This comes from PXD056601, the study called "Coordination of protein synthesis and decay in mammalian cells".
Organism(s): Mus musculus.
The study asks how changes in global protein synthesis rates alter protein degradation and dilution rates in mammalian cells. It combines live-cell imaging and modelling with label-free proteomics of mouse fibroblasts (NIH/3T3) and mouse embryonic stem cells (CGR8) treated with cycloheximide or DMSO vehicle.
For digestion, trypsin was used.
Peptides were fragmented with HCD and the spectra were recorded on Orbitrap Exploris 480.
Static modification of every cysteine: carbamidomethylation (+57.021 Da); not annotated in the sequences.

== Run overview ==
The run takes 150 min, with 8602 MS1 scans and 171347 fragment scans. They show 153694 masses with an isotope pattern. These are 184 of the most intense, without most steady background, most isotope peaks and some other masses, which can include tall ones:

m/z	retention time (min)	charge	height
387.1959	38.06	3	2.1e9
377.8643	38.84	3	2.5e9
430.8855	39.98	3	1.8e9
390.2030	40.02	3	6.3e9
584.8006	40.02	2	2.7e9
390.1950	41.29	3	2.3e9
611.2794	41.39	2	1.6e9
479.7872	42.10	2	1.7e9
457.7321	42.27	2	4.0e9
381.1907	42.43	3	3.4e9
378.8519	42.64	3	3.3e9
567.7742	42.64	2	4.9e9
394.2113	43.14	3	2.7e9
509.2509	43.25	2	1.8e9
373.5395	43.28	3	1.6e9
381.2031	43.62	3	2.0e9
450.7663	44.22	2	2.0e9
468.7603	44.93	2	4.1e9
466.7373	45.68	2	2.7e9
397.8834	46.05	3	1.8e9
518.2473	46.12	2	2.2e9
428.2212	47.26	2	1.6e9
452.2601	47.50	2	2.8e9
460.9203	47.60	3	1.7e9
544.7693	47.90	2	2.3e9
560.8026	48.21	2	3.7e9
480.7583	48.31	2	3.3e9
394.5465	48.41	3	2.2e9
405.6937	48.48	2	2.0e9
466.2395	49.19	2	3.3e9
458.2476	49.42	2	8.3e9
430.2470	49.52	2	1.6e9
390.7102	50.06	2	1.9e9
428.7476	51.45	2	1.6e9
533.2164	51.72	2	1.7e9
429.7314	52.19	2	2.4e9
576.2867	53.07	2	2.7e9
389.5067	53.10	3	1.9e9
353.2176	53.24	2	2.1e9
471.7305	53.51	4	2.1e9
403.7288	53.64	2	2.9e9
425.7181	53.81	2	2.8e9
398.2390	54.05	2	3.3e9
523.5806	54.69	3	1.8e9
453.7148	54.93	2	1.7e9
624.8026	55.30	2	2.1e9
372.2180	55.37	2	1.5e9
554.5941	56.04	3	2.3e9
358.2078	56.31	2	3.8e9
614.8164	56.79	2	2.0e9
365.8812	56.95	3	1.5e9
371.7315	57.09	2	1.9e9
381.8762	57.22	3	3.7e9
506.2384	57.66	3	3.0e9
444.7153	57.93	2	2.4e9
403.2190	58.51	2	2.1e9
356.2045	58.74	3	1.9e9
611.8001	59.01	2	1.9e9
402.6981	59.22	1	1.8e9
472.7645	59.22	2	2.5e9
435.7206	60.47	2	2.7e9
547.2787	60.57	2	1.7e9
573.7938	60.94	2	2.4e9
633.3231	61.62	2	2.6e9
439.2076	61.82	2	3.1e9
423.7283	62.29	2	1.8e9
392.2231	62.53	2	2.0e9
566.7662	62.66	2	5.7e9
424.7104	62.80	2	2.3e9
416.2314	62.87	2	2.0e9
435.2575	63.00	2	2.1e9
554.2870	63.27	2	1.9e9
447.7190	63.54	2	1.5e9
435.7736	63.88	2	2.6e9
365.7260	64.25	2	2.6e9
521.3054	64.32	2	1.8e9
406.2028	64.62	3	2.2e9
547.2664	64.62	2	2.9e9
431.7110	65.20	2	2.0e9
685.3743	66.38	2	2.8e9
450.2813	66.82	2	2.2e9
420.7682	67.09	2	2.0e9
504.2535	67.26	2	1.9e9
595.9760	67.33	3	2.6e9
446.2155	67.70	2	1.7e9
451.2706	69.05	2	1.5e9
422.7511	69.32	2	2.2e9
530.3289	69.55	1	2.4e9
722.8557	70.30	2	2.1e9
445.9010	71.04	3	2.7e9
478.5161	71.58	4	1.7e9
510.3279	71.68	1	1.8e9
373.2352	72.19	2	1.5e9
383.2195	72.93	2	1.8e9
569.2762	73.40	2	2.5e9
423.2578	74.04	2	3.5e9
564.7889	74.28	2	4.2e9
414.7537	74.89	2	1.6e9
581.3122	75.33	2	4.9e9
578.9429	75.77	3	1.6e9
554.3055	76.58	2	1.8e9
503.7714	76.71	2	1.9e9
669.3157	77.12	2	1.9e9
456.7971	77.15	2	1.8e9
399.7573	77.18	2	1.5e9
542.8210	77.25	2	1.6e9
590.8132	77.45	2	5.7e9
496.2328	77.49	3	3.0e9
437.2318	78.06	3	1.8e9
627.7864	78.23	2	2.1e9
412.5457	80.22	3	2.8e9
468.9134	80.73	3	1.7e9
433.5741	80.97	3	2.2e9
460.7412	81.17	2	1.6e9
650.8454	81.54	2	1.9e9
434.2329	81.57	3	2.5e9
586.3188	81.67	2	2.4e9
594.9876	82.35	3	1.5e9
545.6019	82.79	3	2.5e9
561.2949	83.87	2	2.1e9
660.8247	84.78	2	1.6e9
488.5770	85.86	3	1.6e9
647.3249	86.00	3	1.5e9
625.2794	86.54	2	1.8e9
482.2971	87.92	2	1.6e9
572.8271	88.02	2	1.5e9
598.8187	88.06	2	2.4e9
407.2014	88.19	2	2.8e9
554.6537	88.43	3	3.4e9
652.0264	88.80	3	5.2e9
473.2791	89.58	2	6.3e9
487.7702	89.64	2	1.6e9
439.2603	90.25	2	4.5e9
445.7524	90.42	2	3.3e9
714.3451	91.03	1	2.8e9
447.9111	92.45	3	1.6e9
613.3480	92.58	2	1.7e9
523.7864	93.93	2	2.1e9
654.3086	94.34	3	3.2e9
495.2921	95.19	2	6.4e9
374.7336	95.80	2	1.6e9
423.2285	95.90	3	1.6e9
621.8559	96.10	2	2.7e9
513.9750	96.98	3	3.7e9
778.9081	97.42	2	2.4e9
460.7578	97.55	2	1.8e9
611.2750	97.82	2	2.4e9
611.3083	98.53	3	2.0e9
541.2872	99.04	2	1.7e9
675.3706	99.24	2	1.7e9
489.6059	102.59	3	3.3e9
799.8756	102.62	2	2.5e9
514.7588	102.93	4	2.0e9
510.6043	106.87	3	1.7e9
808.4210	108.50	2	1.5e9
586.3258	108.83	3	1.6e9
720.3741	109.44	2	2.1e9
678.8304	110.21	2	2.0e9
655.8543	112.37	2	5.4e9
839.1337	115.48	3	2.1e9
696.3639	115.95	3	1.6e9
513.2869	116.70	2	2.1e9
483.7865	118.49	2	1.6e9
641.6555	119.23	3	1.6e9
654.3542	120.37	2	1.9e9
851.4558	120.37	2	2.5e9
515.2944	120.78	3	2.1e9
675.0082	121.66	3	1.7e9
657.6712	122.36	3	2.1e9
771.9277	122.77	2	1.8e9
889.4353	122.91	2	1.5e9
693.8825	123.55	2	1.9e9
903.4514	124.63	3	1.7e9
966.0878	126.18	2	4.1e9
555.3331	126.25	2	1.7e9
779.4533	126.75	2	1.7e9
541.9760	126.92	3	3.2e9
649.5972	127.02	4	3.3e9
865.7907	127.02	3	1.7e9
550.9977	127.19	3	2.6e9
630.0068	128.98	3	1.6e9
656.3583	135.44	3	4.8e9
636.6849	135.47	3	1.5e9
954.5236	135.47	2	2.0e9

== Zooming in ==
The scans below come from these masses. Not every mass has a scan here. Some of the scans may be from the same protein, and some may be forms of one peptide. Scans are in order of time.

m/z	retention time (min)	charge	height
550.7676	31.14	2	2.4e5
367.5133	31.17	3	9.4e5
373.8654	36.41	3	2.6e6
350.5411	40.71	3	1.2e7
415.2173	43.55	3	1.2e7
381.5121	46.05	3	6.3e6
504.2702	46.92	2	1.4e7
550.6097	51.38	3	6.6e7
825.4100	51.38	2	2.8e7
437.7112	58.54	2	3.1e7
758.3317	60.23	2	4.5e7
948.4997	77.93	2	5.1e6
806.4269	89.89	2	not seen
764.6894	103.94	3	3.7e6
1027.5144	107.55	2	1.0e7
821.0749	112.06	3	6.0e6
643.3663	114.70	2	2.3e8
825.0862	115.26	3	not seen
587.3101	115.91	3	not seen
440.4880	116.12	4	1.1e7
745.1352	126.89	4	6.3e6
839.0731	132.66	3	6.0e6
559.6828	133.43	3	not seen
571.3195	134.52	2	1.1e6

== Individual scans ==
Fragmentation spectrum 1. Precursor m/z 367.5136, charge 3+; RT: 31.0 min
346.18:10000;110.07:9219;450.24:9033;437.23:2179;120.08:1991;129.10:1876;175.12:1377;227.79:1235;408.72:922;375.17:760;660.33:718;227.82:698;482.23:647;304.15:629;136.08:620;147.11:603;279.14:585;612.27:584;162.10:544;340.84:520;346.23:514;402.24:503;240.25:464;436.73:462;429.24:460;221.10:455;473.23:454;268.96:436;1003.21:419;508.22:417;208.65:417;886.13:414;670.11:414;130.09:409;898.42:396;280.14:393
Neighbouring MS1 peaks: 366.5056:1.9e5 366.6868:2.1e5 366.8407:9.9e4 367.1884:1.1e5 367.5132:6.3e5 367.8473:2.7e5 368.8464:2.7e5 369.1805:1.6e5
Ions assigned: 110.07 -> immonium H, 175.12 -> y1, 221.10 -> b3++, 346.18 -> precursor-CH4SO+++, 402.24 -> y3, 408.72 -> y6++, 450.24 -> y7-CH4SO++, 473.23 -> y7-H2O++, 482.23 -> y7++, 660.33 -> y5
Proposed peptide: HM[Oxidation]REENLR
Conf.: 0.99
Source protein: Coiled-coil domain-containing protein 6 (Ccdc6, D3YZP9)

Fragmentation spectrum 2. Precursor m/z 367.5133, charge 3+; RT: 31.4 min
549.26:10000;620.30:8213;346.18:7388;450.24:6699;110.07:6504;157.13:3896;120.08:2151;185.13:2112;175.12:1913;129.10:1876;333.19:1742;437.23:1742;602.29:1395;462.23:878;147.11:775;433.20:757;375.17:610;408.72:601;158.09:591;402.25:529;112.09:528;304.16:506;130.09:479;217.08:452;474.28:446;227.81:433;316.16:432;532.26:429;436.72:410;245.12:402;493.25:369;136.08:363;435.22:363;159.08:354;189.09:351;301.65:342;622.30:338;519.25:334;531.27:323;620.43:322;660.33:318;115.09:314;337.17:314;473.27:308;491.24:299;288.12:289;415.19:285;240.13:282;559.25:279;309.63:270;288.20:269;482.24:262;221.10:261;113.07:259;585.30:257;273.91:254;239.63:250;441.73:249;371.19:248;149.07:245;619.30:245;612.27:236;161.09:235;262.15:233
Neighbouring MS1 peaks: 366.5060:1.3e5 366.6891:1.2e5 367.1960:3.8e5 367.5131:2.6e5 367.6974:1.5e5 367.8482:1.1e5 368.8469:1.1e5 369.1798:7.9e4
Same precursor as scan 1 and at about the same time. Recurring here: scan 1's b3++, y1, y3, y5, y6++ and y7++.
Ions assigned: 110.07 -> immonium H, 112.09 -> immonium R-NH3, 158.09 -> y1-NH3, 175.12 -> y1, 221.10 -> b3++, 288.20 -> y2, 346.18 -> precursor-CH4SO+++, 402.25 -> y3, 408.72 -> y6++, 450.24 -> y7-CH4SO++, 482.24 -> y7++, 660.33 -> y5
Proposed peptide: HM[Oxidation]REENLR
Conf.: 0.99
Source protein: Coiled-coil domain-containing protein 6 (Ccdc6, D3YZP9)

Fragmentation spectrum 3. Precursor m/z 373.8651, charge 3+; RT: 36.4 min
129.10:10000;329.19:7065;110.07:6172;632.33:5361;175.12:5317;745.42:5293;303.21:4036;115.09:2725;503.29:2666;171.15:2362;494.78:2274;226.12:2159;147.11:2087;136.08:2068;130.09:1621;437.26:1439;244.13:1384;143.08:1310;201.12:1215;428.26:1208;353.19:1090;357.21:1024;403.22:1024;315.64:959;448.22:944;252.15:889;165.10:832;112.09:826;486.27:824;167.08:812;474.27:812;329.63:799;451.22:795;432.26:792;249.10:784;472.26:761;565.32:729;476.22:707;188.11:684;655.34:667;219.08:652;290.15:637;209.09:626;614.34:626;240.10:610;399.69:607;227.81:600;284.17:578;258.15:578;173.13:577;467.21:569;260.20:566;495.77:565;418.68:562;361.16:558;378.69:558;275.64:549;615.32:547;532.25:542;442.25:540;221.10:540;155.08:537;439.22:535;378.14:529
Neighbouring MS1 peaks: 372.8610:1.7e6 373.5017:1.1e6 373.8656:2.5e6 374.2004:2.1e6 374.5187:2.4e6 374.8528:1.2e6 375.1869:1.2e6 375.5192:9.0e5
Ions assigned: 112.09 -> immonium R-NH3, 175.12 -> y1, 219.08 -> a2, 252.15 -> y4++, 303.21 -> y2, 357.21 -> int DKL, 432.26 -> y3, 437.26 -> y7++, 486.27 -> y4-NH3, 494.78 -> y8++, 503.29 -> y4, 632.33 -> y5, 745.42 -> y6
Proposed peptide: MDKLEAEKR
Conf.: 0.99
Source protein: Coiled-coil domain-containing protein 6 (Ccdc6, D3YZP9)

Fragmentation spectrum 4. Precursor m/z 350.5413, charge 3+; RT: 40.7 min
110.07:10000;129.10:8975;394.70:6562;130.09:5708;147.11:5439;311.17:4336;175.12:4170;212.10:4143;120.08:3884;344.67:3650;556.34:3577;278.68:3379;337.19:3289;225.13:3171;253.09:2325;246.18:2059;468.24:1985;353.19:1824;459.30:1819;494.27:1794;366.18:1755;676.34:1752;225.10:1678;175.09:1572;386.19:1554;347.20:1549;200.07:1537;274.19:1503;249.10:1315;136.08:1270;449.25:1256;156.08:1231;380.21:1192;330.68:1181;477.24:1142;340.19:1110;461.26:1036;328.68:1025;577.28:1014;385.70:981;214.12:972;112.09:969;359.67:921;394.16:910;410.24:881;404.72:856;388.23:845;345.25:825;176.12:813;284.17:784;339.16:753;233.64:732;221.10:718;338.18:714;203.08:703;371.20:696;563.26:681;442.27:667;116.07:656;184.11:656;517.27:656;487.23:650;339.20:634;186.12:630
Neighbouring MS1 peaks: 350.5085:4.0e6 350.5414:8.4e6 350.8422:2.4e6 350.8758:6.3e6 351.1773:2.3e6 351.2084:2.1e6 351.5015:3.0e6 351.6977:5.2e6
Ions assigned: 110.07 -> immonium H, 129.10 -> y1-H2O, 130.09 -> y1-NH3, 147.11 -> y1, 246.18 -> y2, 278.68 -> y5++, 311.17 -> int PNV, 340.19 -> b3-NH3, 344.67 -> b6-NH3++, 345.25 -> y3, 347.20 -> y6++, 353.19 -> b6++, 366.18 -> int LDH, 404.72 -> y7++, 410.24 -> int PNVV, 442.27 -> y4-NH3, 461.26 -> y8++, 477.24 -> b4-NH3, 494.27 -> b4, 556.34 -> y5
Proposed peptide: KLDHPNVVK
Conf.: 0.99
Source protein: Calcium/calmodulin-dependent protein kinase kinase 2 (Camkk2, Q8C078)

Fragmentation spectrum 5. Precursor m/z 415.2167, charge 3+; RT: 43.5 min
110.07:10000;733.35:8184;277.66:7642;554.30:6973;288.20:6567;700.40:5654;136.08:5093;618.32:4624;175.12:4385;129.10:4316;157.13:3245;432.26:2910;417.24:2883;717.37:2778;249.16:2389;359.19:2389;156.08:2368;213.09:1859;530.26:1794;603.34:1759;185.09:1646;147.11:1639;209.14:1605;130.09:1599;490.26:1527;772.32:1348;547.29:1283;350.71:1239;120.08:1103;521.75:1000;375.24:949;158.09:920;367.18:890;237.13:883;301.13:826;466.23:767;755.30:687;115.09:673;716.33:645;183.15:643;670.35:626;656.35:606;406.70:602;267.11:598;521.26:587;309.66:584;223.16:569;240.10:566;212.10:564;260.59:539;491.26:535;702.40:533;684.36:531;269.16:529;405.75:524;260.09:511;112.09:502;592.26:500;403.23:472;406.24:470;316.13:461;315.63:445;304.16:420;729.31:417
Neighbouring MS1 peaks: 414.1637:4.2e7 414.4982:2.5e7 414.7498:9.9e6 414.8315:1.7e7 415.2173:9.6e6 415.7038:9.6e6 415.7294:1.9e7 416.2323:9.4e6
Ions assigned: 112.09 -> immonium R-NH3, 157.13 -> a2, 158.09 -> y1-NH3, 175.12 -> y1, 288.20 -> y2, 403.23 -> y3, 466.23 -> y7++, 521.26 -> y8-H2O++, 521.75 -> y8-NH3++, 530.26 -> y8++, 656.35 -> y5-NH3
Proposed peptide: ALQEENRDLR
Conf.: 0.99
Source protein: Coiled-coil domain-containing protein 6 (Ccdc6, D3YZP9)
Likely co-fragmented peptide: KPIDSLR (2+, m/z 414.75): 375.24 -> y3, 490.26 -> y4, 603.34 -> y5, 700.40 -> y6

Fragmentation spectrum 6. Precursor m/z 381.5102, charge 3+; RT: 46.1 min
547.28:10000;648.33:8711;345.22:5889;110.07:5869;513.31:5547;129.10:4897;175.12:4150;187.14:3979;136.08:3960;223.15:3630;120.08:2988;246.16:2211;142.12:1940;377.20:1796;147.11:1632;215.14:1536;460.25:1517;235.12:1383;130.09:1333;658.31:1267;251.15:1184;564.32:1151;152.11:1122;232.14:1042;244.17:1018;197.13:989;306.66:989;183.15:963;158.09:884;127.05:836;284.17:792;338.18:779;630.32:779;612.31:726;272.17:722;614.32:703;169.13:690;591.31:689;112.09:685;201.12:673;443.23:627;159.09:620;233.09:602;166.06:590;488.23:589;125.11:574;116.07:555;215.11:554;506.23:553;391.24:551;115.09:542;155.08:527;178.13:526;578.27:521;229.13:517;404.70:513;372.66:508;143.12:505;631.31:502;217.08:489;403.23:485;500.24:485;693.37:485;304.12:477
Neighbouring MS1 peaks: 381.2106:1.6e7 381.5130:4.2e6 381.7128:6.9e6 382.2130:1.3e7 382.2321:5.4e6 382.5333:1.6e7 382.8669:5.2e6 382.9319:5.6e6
Ions assigned: 112.09 -> immonium R-NH3, 120.08 -> immonium F, 129.10 -> y1-H2O, 130.09 -> y1-NH3, 136.08 -> immonium Y, 147.11 -> y1, 338.18 -> y6-H2O++, 404.70 -> y7++, 564.32 -> y5, 693.37 -> y6
Proposed peptide: GNYDEGFGRK
Conf.: 0.55
Source protein: LIM domain-containing protein 2 (Limd2, Q8BGB5), if the peptide is right

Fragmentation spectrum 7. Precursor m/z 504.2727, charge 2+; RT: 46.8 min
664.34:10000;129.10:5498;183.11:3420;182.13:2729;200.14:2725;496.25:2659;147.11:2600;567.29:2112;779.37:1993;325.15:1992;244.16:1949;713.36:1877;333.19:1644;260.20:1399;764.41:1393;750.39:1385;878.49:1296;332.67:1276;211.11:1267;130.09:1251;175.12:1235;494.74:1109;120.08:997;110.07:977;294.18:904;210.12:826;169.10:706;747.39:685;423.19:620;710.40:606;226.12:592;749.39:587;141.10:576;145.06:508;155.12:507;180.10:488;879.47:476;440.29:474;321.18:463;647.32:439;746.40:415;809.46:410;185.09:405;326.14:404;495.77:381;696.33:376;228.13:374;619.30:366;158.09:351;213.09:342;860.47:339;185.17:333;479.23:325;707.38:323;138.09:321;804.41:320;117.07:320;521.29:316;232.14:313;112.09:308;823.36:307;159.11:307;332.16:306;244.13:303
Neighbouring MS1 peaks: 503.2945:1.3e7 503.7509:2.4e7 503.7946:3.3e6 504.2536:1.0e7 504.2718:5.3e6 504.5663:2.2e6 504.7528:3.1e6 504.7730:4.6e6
Ions assigned: 117.07 -> a2, 129.10 -> y1-H2O, 130.09 -> y1-NH3, 145.06 -> b2, 147.11 -> y1, 226.12 -> b3-H2O, 244.13 -> b3, 321.18 -> y3, 521.29 -> y5, 746.40 -> y8-H2O, 747.39 -> y8-NH3, 764.41 -> y8
Proposed peptide: GSVGSVTVSSK
Conf.: 0.90
Source protein: Protein EFR3 homolog A (Efr3a, Q8BG67)
Likely co-fragmented peptide: QVDPAYTGR (2+, m/z 503.75): 175.12 -> y1, 228.13 -> b2, 232.14 -> y2, 333.19 -> y3, 496.25 -> y4, 567.29 -> y5, 664.34 -> y6, 779.37 -> y7

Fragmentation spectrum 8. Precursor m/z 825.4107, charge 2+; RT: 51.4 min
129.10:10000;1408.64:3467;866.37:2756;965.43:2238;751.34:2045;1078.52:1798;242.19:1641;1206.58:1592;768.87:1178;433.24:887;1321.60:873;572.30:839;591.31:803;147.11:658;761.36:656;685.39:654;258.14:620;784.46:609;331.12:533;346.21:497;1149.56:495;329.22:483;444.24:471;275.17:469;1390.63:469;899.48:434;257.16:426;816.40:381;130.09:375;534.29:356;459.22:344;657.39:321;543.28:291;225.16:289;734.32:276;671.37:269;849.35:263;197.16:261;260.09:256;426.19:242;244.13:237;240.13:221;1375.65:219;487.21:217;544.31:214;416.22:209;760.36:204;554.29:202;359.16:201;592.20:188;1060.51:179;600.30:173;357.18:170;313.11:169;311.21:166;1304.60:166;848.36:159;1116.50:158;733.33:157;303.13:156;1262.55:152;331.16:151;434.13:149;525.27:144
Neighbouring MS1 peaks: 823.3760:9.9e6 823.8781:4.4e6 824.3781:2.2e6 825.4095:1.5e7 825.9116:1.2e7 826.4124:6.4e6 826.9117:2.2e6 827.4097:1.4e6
Ions assigned: 129.10 -> y1-H2O, 130.09 -> y1-NH3, 147.11 -> y1, 225.16 -> b2-NH3, 242.19 -> b2, 257.16 -> y2-H2O, 258.14 -> y2-NH3, 260.09 -> int SDG, 275.17 -> y2, 311.21 -> b3-H2O, 329.22 -> b3, 331.12 -> int SDGA, 331.16 -> int KSD, 346.21 -> y3, 357.18 -> int DGAL, 433.24 -> y4, 434.13 -> int DCGT, 444.24 -> b4, 534.29 -> y5, 544.31 -> a6, 554.29 -> b6-H2O, 572.30 -> b6, 591.31 -> y6, 657.39 -> a7, 685.39 -> b7, 733.33 -> y7-H2O, 751.34 -> y7, 760.36 -> y15-NH3++, 768.87 -> y15++, 784.46 -> b8, 816.40 -> precursor-H2O++, 848.36 -> y8-H2O, 849.35 -> y8-NH3, 866.37 -> y8, 899.48 -> b9, 965.43 -> y9, 1060.51 -> y10-H2O, 1078.52 -> y10, 1149.56 -> y11, 1206.58 -> y12, 1304.60 -> b13, 1321.60 -> y13, 1375.65 -> b14, 1390.63 -> y14-H2O, 1408.64 -> y14
Proposed peptide: LKSDGALVDCGTSAQK
Conf.: 0.99
Source protein: Sepiapterin reductase (Spr, Q64105)

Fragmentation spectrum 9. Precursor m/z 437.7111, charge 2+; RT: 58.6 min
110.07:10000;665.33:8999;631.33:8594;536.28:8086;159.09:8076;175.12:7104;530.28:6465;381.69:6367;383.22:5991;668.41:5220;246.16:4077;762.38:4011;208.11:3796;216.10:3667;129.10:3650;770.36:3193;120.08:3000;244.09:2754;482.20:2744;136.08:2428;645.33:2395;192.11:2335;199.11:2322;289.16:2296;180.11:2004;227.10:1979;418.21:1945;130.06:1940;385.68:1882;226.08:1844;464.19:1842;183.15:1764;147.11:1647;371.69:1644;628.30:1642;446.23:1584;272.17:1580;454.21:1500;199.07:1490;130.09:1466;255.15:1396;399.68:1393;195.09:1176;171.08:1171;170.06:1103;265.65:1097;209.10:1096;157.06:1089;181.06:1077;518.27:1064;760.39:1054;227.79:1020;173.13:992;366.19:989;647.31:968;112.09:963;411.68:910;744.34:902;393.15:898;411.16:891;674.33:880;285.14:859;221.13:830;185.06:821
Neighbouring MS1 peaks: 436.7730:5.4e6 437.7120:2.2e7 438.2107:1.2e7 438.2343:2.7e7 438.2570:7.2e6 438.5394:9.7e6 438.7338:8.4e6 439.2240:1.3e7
Ions assigned: 110.07 -> immonium H, 112.09 -> immonium R-NH3, 120.08 -> immonium F, 175.12 -> y1, 216.10 -> a2, 226.08 -> b2-H2O, 244.09 -> b2, 246.16 -> y2, 265.65 -> y4++, 366.19 -> y3-NH3, 371.69 -> y6-H2O++, 383.22 -> y3, 530.28 -> y4, 631.33 -> y5
Proposed peptide: NETFHAR
Conf.: 0.99
Source protein: ATP synthase peripheral stalk subunit d, mitochondrial (Atp5pd, Q9DCX2)

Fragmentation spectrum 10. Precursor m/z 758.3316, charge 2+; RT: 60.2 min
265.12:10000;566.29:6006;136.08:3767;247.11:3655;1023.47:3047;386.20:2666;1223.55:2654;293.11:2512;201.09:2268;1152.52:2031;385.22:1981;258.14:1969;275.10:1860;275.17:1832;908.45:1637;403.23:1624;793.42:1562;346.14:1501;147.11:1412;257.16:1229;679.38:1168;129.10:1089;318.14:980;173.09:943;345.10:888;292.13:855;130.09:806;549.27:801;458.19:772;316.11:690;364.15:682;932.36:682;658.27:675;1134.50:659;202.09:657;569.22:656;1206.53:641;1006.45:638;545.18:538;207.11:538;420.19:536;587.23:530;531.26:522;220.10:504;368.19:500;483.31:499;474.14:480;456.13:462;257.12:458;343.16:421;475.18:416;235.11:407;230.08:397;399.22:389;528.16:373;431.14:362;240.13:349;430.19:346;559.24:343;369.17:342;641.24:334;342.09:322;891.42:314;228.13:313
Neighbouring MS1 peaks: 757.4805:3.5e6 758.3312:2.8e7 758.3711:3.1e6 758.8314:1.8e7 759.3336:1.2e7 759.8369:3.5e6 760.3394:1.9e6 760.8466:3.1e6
Ions assigned: 129.10 -> y1-H2O, 130.09 -> y1-NH3, 136.08 -> immonium Y, 147.11 -> y1, 173.09 -> int AE-CO, 201.09 -> int AE, 207.11 -> int YA-CO, 228.13 -> int NI, 230.08 -> int DN, 235.11 -> int YA, 257.12 -> int QQ, 257.16 -> y2-H2O, 258.14 -> y2-NH3, 265.12 -> a2, 275.10 -> b2-H2O, 275.17 -> y2, 292.13 -> int YQ, 293.11 -> b2, 316.11 -> int AED, 343.16 -> int DNI, 345.10 -> int DDN, 346.14 -> b3-H2O, 364.15 -> b3, 385.22 -> y3-H2O, 386.20 -> y3-NH3, 403.23 -> y3, 420.19 -> int YQQ, 431.14 -> int AEDD, 458.19 -> int DDNI, 474.14 -> int EDDN, 475.18 -> b4-H2O, 549.27 -> y4-NH3, 566.29 -> y4, 679.38 -> y5, 793.42 -> y6, 891.42 -> y7-NH3, 908.45 -> y7, 932.36 -> b8-H2O, 1006.45 -> y8-NH3, 1023.47 -> y8, 1134.50 -> y9-H2O, 1152.52 -> y9, 1206.53 -> y10-NH3, 1223.55 -> y10
Proposed peptide: EYAEDDNIYQQK
Conf.: 0.99
Source protein: Ubiquitin thioesterase OTUB1 (Otub1, Q7TQI3)

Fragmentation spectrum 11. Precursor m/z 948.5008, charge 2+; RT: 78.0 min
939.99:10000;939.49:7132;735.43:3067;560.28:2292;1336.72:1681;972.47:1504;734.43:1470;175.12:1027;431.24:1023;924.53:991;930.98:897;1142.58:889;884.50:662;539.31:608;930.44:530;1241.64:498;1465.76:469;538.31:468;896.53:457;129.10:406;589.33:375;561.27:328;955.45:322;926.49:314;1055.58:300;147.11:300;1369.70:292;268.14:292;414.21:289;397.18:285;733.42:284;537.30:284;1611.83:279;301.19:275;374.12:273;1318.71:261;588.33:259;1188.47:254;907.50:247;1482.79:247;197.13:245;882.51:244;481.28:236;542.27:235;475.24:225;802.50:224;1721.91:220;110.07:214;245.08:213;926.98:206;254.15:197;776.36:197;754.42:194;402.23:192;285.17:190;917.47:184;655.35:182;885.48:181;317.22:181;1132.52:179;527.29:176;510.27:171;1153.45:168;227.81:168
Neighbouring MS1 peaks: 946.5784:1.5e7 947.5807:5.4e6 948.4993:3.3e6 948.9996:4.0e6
Ions assigned: 175.12 -> y1, 197.13 -> int PV, 245.08 -> int DE, 268.14 -> b2-NH3, 285.17 -> b2, 397.18 -> b3-NH3, 414.21 -> b3, 431.24 -> y4, 510.27 -> b4-NH3, 527.29 -> b4, 542.27 -> y5-H2O, 560.28 -> y5, 655.35 -> b5, 754.42 -> b6, 896.53 -> a8, 907.50 -> b8-NH3, 924.53 -> b8, 939.49 -> precursor-H2O++, 939.99 -> precursor-NH3++, 955.45 -> y9-NH3, 972.47 -> y9, 1142.58 -> y11, 1241.64 -> y12, 1318.71 -> b12-H2O, 1336.72 -> b12, 1369.70 -> y13, 1465.76 -> b13, 1482.79 -> y14, 1611.83 -> y15
Proposed peptide: QRELQVGIPVTDEAGQR
Conf.: 0.99
Source protein: Sideroflexin-3 (Sfxn3, Q91V61)

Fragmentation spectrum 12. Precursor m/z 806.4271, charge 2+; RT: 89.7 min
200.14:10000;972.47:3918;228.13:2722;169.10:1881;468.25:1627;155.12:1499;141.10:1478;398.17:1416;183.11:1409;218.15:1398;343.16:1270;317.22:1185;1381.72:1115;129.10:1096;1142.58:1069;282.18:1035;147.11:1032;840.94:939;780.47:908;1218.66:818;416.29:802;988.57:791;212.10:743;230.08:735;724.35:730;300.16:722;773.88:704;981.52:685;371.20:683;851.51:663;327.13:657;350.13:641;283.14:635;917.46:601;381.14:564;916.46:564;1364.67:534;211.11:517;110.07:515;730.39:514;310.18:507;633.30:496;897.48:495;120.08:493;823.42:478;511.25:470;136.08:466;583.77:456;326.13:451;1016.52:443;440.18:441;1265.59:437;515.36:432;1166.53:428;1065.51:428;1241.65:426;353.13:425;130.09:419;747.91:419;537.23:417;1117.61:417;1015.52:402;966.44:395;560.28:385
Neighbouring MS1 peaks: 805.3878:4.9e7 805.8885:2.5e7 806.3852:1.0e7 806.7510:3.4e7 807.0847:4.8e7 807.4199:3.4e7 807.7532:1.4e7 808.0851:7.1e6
Relative to scan 11, the neutral mass is about 284.15 Da lighter. The peaks in common include that scan's y5, y9, y11 and y12. Shifted by that mass: scan 11's b5 to 371.20 (b3 here).
Ions assigned: 371.20 -> b3, 560.28 -> y5, 972.47 -> y9, 1142.58 -> y11, 1241.65 -> y12
Proposed peptide: ELQVGIPVTDEAGQR
Conf.: 0.90
Source protein: Sideroflexin-3 (Sfxn3, Q91V61)
Likely co-fragmented peptide: NIDNPAIADIYTEHAHQVVVAK (3+, m/z 806.75): 147.11 -> y1, 218.15 -> y2, 228.13 -> b2, 317.22 -> y3, 343.16 -> b3, 416.29 -> y4, 515.36 -> y5, 780.47 -> y7, 851.51 -> y8, 988.57 -> y9, 1117.61 -> y10, 1218.66 -> y11, 1381.72 -> y12

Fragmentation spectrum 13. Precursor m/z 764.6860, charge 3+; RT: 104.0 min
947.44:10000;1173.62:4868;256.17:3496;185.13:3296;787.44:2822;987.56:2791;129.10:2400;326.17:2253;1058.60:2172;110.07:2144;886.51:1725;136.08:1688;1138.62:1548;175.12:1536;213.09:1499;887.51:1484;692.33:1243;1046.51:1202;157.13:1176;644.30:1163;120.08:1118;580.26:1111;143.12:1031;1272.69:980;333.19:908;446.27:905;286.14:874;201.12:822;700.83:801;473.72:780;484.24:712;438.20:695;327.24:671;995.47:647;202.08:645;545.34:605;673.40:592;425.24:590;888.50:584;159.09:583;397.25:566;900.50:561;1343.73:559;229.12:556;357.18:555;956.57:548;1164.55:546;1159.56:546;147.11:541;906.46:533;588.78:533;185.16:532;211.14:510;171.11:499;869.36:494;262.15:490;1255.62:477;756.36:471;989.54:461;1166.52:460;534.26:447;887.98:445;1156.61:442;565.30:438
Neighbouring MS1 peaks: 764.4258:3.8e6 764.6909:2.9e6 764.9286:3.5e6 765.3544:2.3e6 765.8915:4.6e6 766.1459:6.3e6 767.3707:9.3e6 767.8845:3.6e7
Ions assigned: 110.07 -> immonium H, 120.08 -> immonium F, 175.12 -> y1, 202.08 -> b2, 534.26 -> y5, 692.33 -> y7, 906.46 -> y9, 995.47 -> y18++, 1164.55 -> y11
Proposed peptide: NSTPFMAEHLEETLSAASSNR
Conf.: 0.90
Source protein: Eukaryotic translation initiation factor 4E transporter (Eif4enif1, Q9EST3)
Likely co-fragmented peptide: LAAVDATVNQVLASR (2+, m/z 764.43): 185.13 -> b2, 256.17 -> b3, 262.15 -> y2, 333.19 -> y3, 446.27 -> y4, 673.40 -> y6, 787.44 -> y7, 886.51 -> y8, 987.56 -> y9, 1058.60 -> y10, 1173.62 -> y11, 1272.69 -> y12, 1343.73 -> y13

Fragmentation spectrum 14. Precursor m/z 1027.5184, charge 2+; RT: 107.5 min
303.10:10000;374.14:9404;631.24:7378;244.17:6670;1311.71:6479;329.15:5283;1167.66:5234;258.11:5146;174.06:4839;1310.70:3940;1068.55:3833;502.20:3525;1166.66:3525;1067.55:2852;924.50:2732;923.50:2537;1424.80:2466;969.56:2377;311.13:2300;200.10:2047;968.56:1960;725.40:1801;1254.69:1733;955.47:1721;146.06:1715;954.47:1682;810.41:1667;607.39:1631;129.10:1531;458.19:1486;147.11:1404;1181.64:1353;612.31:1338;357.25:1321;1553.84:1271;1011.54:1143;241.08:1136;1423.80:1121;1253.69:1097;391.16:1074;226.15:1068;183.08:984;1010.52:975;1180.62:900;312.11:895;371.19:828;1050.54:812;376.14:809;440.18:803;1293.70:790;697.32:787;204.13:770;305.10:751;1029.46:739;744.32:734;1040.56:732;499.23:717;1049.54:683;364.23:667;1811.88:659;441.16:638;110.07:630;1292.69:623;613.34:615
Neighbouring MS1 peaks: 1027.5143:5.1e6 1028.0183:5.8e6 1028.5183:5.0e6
Ions assigned: 110.07 -> immonium H, 129.10 -> y1-H2O, 146.06 -> a1, 147.11 -> y1, 174.06 -> b1, 200.10 -> int AQ, 226.15 -> y2-H2O, 244.17 -> y2, 258.11 -> int QE, 303.10 -> b2, 311.13 -> int EAQ-H2O, 329.15 -> int EAQ, 357.25 -> y3, 364.23 -> int HLL, 371.19 -> int QEL, 374.14 -> b3, 458.19 -> int EAQE, 499.23 -> int PTYH, 502.20 -> b4, 607.39 -> y5, 612.31 -> int PTYHL, 631.24 -> b5, 725.40 -> int PTYHLL, 744.32 -> b6, 954.47 -> b17++, 968.56 -> y8, 969.56 -> y8 M+1, 1166.66 -> y10, 1253.69 -> y11, 1292.69 -> y12-H2O, 1293.70 -> y12-H2O M+1, 1310.70 -> y12, 1423.80 -> y13
Proposed peptide: [Acetyl]-MEAQELGSPTPTYHLLPK
Conf.: 0.99
Source protein: Y+L amino acid transporter 2 (Slc7a6, Q8BGK6)

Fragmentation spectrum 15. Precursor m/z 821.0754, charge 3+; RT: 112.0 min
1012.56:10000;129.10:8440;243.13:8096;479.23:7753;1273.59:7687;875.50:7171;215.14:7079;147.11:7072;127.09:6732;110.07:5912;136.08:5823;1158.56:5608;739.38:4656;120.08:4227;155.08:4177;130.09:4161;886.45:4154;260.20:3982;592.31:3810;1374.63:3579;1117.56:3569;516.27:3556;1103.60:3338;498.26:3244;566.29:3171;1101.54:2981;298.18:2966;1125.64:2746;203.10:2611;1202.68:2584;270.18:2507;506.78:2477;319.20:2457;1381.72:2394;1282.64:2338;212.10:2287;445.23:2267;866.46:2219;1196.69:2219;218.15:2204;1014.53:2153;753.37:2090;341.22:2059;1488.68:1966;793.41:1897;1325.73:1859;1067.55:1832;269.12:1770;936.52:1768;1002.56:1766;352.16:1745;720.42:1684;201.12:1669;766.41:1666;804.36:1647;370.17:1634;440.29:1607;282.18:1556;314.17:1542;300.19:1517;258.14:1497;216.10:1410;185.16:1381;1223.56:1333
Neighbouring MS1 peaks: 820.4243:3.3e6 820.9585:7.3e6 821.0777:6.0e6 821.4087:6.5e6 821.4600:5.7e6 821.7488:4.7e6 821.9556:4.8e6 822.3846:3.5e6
Compared with scan 10, the neutral mass is about 945.56 Da heavier. The peaks in common include scan 10's y1, y4, y6 and y10.
Ions assigned: 129.10 -> y1-H2O, 130.09 -> y1-NH3, 136.08 -> immonium Y, 147.11 -> y1, 215.14 -> a2, 243.13 -> b2, 258.14 -> y2-NH3, 282.18 -> int LSV-H2O, 300.19 -> int LSV, 566.29 -> y4, 793.41 -> y6, 1101.54 -> y18-NH3++, 1223.56 -> y10
Proposed peptide: LELSVLYKEYAEDDNIYQQK
Conf.: 0.90
Source protein: Ubiquitin thioesterase OTUB1 (Otub1, Q7TQI3)
Likely co-fragmented peptide: TTIEAIHGLMSQVIK (2+, m/z 820.95): 203.10 -> b2, 260.20 -> y2, 445.23 -> b4, 516.27 -> b5, 766.41 -> b7, 875.50 -> y8, 936.52 -> b9, 1012.56 -> y9, 1067.55 -> b10, 1125.64 -> y10, 1196.69 -> y11, 1282.64 -> b12, 1325.73 -> y12, 1381.72 -> b13

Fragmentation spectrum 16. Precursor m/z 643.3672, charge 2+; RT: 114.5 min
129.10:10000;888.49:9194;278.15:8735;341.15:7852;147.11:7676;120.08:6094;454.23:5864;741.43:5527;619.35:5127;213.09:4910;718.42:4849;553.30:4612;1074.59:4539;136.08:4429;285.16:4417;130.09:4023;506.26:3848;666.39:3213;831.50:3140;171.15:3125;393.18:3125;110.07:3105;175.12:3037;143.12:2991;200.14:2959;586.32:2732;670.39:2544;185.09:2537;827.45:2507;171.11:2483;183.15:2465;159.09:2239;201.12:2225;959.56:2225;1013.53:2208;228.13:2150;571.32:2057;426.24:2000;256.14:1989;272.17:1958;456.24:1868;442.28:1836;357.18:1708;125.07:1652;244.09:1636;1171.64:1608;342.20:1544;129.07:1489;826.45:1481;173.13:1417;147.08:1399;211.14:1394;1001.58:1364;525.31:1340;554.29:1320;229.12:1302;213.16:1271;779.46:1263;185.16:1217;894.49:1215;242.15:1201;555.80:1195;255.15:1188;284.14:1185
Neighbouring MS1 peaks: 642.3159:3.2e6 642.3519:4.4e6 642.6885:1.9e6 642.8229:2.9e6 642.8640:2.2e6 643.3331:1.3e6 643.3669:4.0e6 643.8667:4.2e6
Ions assigned: 120.08 -> immonium F, 143.12 -> a2, 171.11 -> b2, 175.12 -> y1, 255.15 -> y2-NH3, 272.17 -> y2, 285.16 -> b3, 442.28 -> y4, 554.29 -> y5-NH3, 571.32 -> y5, 670.39 -> y6, 741.43 -> y7, 826.45 -> b8-H2O, 888.49 -> y8, 1001.58 -> y9
Proposed peptide: GLNIFAVEVAPR
Conf.: 0.99
Source protein: EF-hand calcium-binding domain-containing protein 7 (Efcab7, Q8VDY4)
Likely co-fragmented peptide: IPDQLVILDMK (2+, m/z 642.86): 147.11 -> y1, 211.14 -> b2, 278.15 -> y2, 393.18 -> y3, 454.23 -> b4, 506.26 -> y4, 619.35 -> y5, 666.39 -> b6, 718.42 -> y6, 831.50 -> y7, 959.56 -> y8, 1074.59 -> y9, 1171.64 -> y10

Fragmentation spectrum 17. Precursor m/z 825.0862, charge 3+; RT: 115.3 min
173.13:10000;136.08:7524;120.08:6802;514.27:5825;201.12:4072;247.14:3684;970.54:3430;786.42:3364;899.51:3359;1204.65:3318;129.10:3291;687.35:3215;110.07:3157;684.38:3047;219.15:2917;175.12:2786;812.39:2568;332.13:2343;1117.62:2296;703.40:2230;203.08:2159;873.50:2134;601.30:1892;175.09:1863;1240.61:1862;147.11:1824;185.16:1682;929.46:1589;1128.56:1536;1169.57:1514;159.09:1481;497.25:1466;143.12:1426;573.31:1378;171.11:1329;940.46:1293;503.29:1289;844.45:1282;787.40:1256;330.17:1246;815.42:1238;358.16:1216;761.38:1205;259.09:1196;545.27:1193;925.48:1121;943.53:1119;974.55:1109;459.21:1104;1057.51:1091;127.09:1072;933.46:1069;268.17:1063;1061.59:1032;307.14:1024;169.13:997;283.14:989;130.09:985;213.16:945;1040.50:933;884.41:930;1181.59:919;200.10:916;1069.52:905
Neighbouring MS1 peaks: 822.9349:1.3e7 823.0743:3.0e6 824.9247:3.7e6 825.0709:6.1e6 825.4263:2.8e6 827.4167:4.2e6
Ions assigned: 110.07 -> immonium H, 120.08 -> immonium F, 129.10 -> y1-H2O, 130.09 -> y1-NH3, 147.11 -> y1, 173.13 -> a2, 201.12 -> b2, 330.17 -> b3, 358.16 -> int VEE, 459.21 -> b4, 503.29 -> y4, 703.40 -> y6, 873.50 -> y8, 929.46 -> b18++, 974.55 -> y9, 1061.59 -> y10, 1069.52 -> b10, 1128.56 -> y21-NH3++
Proposed peptide: TVEEVLGHFGVN[Deamidated]ESTGLSLEQVK
Conf.: 0.85
Next best: TVEEVLGHFGVNESTGLSLEQVK selected as M+1 0.05
Either deamidation, or the instrument picked a heavier isotope.
Source protein: Sarcoplasmic/endoplasmic reticulum calcium ATPase 2 (Atp2a2, O55143)

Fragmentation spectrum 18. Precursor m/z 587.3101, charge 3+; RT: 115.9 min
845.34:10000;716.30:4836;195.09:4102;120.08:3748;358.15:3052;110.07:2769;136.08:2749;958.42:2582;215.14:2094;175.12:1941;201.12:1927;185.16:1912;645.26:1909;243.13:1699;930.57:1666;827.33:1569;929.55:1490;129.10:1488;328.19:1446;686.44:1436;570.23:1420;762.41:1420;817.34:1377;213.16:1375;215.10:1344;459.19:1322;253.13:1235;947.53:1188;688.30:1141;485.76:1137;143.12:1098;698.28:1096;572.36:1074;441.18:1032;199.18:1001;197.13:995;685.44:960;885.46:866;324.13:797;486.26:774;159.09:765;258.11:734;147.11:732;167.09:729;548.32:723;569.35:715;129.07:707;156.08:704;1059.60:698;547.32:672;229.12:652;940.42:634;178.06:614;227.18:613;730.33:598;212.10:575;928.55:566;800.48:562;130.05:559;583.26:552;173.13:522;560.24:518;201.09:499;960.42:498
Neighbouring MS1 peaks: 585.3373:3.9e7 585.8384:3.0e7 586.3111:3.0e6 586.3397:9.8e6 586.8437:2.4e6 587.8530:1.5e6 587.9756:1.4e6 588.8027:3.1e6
Ions assigned: no assignments
Proposed peptide: unidentified

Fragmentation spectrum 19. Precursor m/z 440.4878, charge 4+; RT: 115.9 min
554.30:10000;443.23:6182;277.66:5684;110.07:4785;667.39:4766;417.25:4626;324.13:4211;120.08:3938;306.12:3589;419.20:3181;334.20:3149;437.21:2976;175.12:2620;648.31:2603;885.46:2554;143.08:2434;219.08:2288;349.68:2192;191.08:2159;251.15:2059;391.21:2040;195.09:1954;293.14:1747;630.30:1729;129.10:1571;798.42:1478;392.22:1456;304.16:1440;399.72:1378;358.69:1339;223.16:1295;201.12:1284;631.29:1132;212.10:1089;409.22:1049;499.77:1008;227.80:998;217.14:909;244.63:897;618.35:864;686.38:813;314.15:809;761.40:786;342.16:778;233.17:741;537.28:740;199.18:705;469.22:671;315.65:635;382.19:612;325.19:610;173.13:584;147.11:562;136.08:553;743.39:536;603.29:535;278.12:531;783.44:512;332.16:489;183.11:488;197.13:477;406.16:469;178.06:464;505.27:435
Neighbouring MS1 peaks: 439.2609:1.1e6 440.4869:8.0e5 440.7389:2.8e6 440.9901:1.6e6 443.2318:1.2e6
Ions assigned: 110.07 -> immonium H, 173.13 -> int LS-CO, 175.12 -> y1, 183.11 -> int LS-H2O, 191.08 -> int SM-CO, 195.09 -> int GH, 201.12 -> int LS, 212.10 -> int PN, 219.08 -> int SM, 223.16 -> int HL-CO, 251.15 -> int HL, 277.66 -> y4++, 304.16 -> y2, 306.12 -> b3-H2O, 314.15 -> int LSM-H2O, 315.65 -> b6-H2O++, 324.13 -> b3, 325.19 -> y5-H2O++, 332.16 -> int LSM, 334.20 -> y5++, 391.21 -> y6-NH3++, 399.72 -> y6++, 409.22 -> a4, 417.25 -> y3, 419.20 -> b4-H2O, 437.21 -> b4, 443.23 -> y7++, 469.22 -> int SMIH, 499.77 -> y8++, 537.28 -> y4-NH3, 554.30 -> y4, 630.30 -> b6-H2O, 648.31 -> b6, 667.39 -> y5, 743.39 -> b7-H2O, 761.40 -> b7, 798.42 -> y6, 885.46 -> y7
Proposed peptide: EGHLPNLLSMIHIER
Conf.: 0.99
Source protein: Y+L amino acid transporter 2 (Slc7a6, Q8BGK6)

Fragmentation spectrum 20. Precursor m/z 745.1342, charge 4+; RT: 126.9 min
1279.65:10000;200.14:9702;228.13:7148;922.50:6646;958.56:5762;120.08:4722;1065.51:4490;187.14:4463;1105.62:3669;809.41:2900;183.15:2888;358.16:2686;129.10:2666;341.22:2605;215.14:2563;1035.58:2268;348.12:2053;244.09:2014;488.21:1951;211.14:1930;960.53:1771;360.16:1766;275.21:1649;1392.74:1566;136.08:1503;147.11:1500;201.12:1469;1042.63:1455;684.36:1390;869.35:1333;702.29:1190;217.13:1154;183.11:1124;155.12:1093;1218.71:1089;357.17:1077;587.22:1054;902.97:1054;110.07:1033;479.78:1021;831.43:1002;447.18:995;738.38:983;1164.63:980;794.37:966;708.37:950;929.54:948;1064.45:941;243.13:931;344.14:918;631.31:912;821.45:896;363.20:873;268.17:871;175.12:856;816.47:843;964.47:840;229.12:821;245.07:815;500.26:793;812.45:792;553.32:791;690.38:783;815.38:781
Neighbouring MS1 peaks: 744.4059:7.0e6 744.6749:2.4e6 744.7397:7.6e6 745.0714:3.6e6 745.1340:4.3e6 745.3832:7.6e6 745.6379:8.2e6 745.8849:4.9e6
Ions assigned: 120.08 -> immonium F, 129.10 -> y1-H2O, 147.11 -> y1, 200.14 -> a2, 211.14 -> y5+++, 228.13 -> b2, 275.21 -> y2, 341.22 -> b3, 344.14 -> int IDD, 360.16 -> int PFD, 479.78 -> y8++, 488.21 -> int PFDQ, 553.32 -> y9++, 684.36 -> int PETKLD, 902.97 -> y15++, 958.56 -> y8, 1105.62 -> y9, 1218.71 -> y10
Proposed peptide: NIIPFDQMTIDDLNEIFPETKLDKK
Conf.: 0.90
Source protein: ATP synthase peripheral stalk subunit d, mitochondrial (Atp5pd, Q9DCX2)

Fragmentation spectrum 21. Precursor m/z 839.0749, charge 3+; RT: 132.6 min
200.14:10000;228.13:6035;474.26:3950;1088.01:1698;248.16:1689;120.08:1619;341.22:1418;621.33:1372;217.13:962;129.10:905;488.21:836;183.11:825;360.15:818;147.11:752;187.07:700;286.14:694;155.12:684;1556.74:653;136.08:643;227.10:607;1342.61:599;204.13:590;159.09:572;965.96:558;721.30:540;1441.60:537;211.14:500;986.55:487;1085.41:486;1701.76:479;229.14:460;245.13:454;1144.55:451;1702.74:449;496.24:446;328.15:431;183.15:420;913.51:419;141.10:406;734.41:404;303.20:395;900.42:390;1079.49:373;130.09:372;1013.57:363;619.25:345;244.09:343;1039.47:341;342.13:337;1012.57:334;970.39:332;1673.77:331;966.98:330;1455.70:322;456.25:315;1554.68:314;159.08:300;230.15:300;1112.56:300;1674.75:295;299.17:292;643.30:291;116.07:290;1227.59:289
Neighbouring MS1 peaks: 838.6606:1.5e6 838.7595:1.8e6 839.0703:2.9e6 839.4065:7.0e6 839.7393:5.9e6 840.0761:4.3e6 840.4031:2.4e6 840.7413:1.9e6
Against scan 20, the neutral mass is about 462.30 Da lighter. Shared peaks include that scan's b2, b3 and y1.
Ions assigned: 116.07 -> y2-NH3++, 120.08 -> immonium F, 129.10 -> y1-H2O, 130.09 -> y1-NH3, 147.11 -> y1, 183.15 -> int IP-CO, 200.14 -> a2, 211.14 -> int IP, 217.13 -> int PF-CO, 227.10 -> int PE, 228.13 -> b2, 230.15 -> y2-H2O, 244.09 -> int DQ, 245.13 -> int PF, 248.16 -> y2, 328.15 -> int PET, 341.22 -> b3, 360.15 -> int PFD, 456.25 -> y4-H2O, 474.26 -> y4, 488.21 -> int PFDQ, 621.33 -> y5, 734.41 -> y6, 1039.47 -> y17++, 1079.49 -> y18-NH3++, 1088.01 -> y18++, 1144.55 -> y19++, 1227.59 -> y10, 1342.61 -> y11, 1455.70 -> y12, 1556.74 -> y13
Proposed peptide: NIIPFDQMTIDDLNEIFPETK with a sodium ion in place of a proton (+21.982 Da); the site is not settled
Conf.: 0.90
Source protein: ATP synthase peripheral stalk subunit d, mitochondrial (Atp5pd, Q9DCX2)

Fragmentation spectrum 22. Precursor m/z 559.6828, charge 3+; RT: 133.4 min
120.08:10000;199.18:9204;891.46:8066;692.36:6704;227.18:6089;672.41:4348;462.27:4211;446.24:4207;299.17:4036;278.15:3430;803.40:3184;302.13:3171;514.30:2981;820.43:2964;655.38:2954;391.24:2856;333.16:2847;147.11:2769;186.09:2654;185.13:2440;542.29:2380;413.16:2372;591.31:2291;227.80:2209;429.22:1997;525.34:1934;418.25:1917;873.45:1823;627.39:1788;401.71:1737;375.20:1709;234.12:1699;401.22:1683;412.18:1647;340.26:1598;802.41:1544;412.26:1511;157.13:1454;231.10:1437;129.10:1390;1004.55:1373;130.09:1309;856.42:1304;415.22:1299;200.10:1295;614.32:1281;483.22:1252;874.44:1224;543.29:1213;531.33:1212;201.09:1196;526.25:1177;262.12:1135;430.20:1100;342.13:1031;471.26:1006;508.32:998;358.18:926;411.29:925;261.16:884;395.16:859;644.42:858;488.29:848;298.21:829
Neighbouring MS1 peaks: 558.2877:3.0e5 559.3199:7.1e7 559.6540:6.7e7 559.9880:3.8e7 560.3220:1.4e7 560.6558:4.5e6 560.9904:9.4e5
Ions assigned: no assignments
Proposed peptide: unknown
Seems to contain ions of: ILLANFLAQTEALMK (3+, m/z 559.32): 147.11 -> y1, 227.18 -> b2, 278.15 -> y2, 340.26 -> b3, 391.24 -> y3, 411.29 -> b4, 462.27 -> y4, 525.34 -> b5, 672.41 -> b6, 692.36 -> y6, 820.43 -> y7, 891.46 -> y8

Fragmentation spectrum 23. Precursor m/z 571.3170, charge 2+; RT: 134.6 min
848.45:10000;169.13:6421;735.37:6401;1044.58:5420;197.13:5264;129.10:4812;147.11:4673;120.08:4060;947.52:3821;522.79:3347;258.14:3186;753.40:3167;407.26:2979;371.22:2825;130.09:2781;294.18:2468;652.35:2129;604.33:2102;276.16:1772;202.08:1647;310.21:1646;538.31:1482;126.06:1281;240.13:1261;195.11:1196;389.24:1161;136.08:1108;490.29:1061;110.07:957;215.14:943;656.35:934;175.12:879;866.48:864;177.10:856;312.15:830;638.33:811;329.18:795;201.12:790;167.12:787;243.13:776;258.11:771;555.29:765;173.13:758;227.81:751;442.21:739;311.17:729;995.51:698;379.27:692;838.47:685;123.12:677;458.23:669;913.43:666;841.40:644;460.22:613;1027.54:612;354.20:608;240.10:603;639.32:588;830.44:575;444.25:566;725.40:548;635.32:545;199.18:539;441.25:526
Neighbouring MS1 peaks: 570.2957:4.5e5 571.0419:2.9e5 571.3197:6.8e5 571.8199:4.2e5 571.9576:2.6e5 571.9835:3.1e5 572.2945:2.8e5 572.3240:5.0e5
Ions assigned: 129.10 -> y1-H2O, 130.09 -> y1-NH3, 147.11 -> y1, 167.12 -> a2, 169.13 -> int PV-CO, 177.10 -> b2-H2O, 195.11 -> b2, 197.13 -> int PV, 215.14 -> int TL, 243.13 -> int LE, 258.14 -> y2-H2O, 276.16 -> y2, 294.18 -> b3, 310.21 -> int PVI, 311.17 -> int NTL-H2O, 329.18 -> int NTL, 379.27 -> a4, 389.24 -> y3, 407.26 -> b4, 441.25 -> int PVIM, 458.23 -> int NTLE, 460.22 -> int IMNT, 490.29 -> y4, 522.79 -> y9++, 538.31 -> b5, 555.29 -> int PVIMN, 604.33 -> y5, 635.32 -> b6-NH3, 652.35 -> b6, 725.40 -> a7, 735.37 -> y6, 753.40 -> b7, 830.44 -> y7-H2O, 848.45 -> y7, 866.48 -> b8, 947.52 -> y8, 995.51 -> b9, 1027.54 -> y9-NH3, 1044.58 -> y9
Proposed peptide: PPVIMNTLEK
Conf.: 0.99
Source protein: Sideroflexin-3 (Sfxn3, Q91V61)

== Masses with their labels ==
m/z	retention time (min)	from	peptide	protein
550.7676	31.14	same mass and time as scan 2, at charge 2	HM[Oxidation]REENLR	Ccdc6
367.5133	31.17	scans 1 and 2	HM[Oxidation]REENLR	Ccdc6
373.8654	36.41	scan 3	MDKLEAEKR	Ccdc6
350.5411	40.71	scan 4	KLDHPNVVK	Camkk2
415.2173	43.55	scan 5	ALQEENRDLR	Ccdc6
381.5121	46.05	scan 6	GNYDEGFGRK (uncertain)	Limd2, if the peptide is right
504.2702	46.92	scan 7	GSVGSVTVSSK	Efr3a
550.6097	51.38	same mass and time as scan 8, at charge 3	LKSDGALVDCGTSAQK	Spr
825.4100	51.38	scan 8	LKSDGALVDCGTSAQK	Spr
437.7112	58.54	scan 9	NETFHAR	Atp5pd
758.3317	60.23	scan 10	EYAEDDNIYQQK	Otub1
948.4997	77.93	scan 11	QRELQVGIPVTDEAGQR	Sfxn3
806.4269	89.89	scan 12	ELQVGIPVTDEAGQR	Sfxn3
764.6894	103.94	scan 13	NSTPFMAEHLEETLSAASSNR	Eif4enif1
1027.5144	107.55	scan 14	[Acetyl]-MEAQELGSPTPTYHLLPK	Slc7a6
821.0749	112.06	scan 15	LELSVLYKEYAEDDNIYQQK	Otub1
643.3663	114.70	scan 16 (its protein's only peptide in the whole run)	GLNIFAVEVAPR	Efcab7 (rests on one peptide)
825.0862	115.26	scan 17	TVEEVLGHFGVN[Deamidated]ESTGLSLEQVK	Atp2a2
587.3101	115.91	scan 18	unlabelled	-
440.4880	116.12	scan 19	EGHLPNLLSMIHIER	Slc7a6
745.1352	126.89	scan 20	NIIPFDQMTIDDLNEIFPETKLDKK	Atp5pd
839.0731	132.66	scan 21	NIIPFDQMTIDDLNEIFPETK + a sodium ion in place of a proton (+21.982 Da) (site open)	Atp5pd
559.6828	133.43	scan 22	unlabelled	-
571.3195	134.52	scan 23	PPVIMNTLEK	Sfxn3

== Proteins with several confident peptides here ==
- Scans 1, 2, 3 and 5: 3 peptides of Coiled-coil domain-containing protein 6 (Ccdc6, D3YZP9). These scans cover residues 79-88, 214-222 and 289-296 of its 469 residues.
- Scans 9, 20 and 21: 3 peptides of ATP synthase peripheral stalk subunit d, mitochondrial (Atp5pd, Q9DCX2). These scans cover residues 35-41 and 124-148 of its 161 residues.
- Scans 10 and 15: 2 peptides of Ubiquitin thioesterase OTUB1 (Otub1, Q7TQI3). These scans cover residues 52-71 of its 271 residues.
- Scans 11, 12 and 23: 3 peptides of Sideroflexin-3 (Sfxn3, Q91V61). These scans cover residues 197-213 and 243-252 of its 321 residues.
- Scans 14 and 19: 2 peptides of Y+L amino acid transporter 2 (Slc7a6, Q8BGK6). These scans cover residues 1-18 and 349-363 of its 515 residues.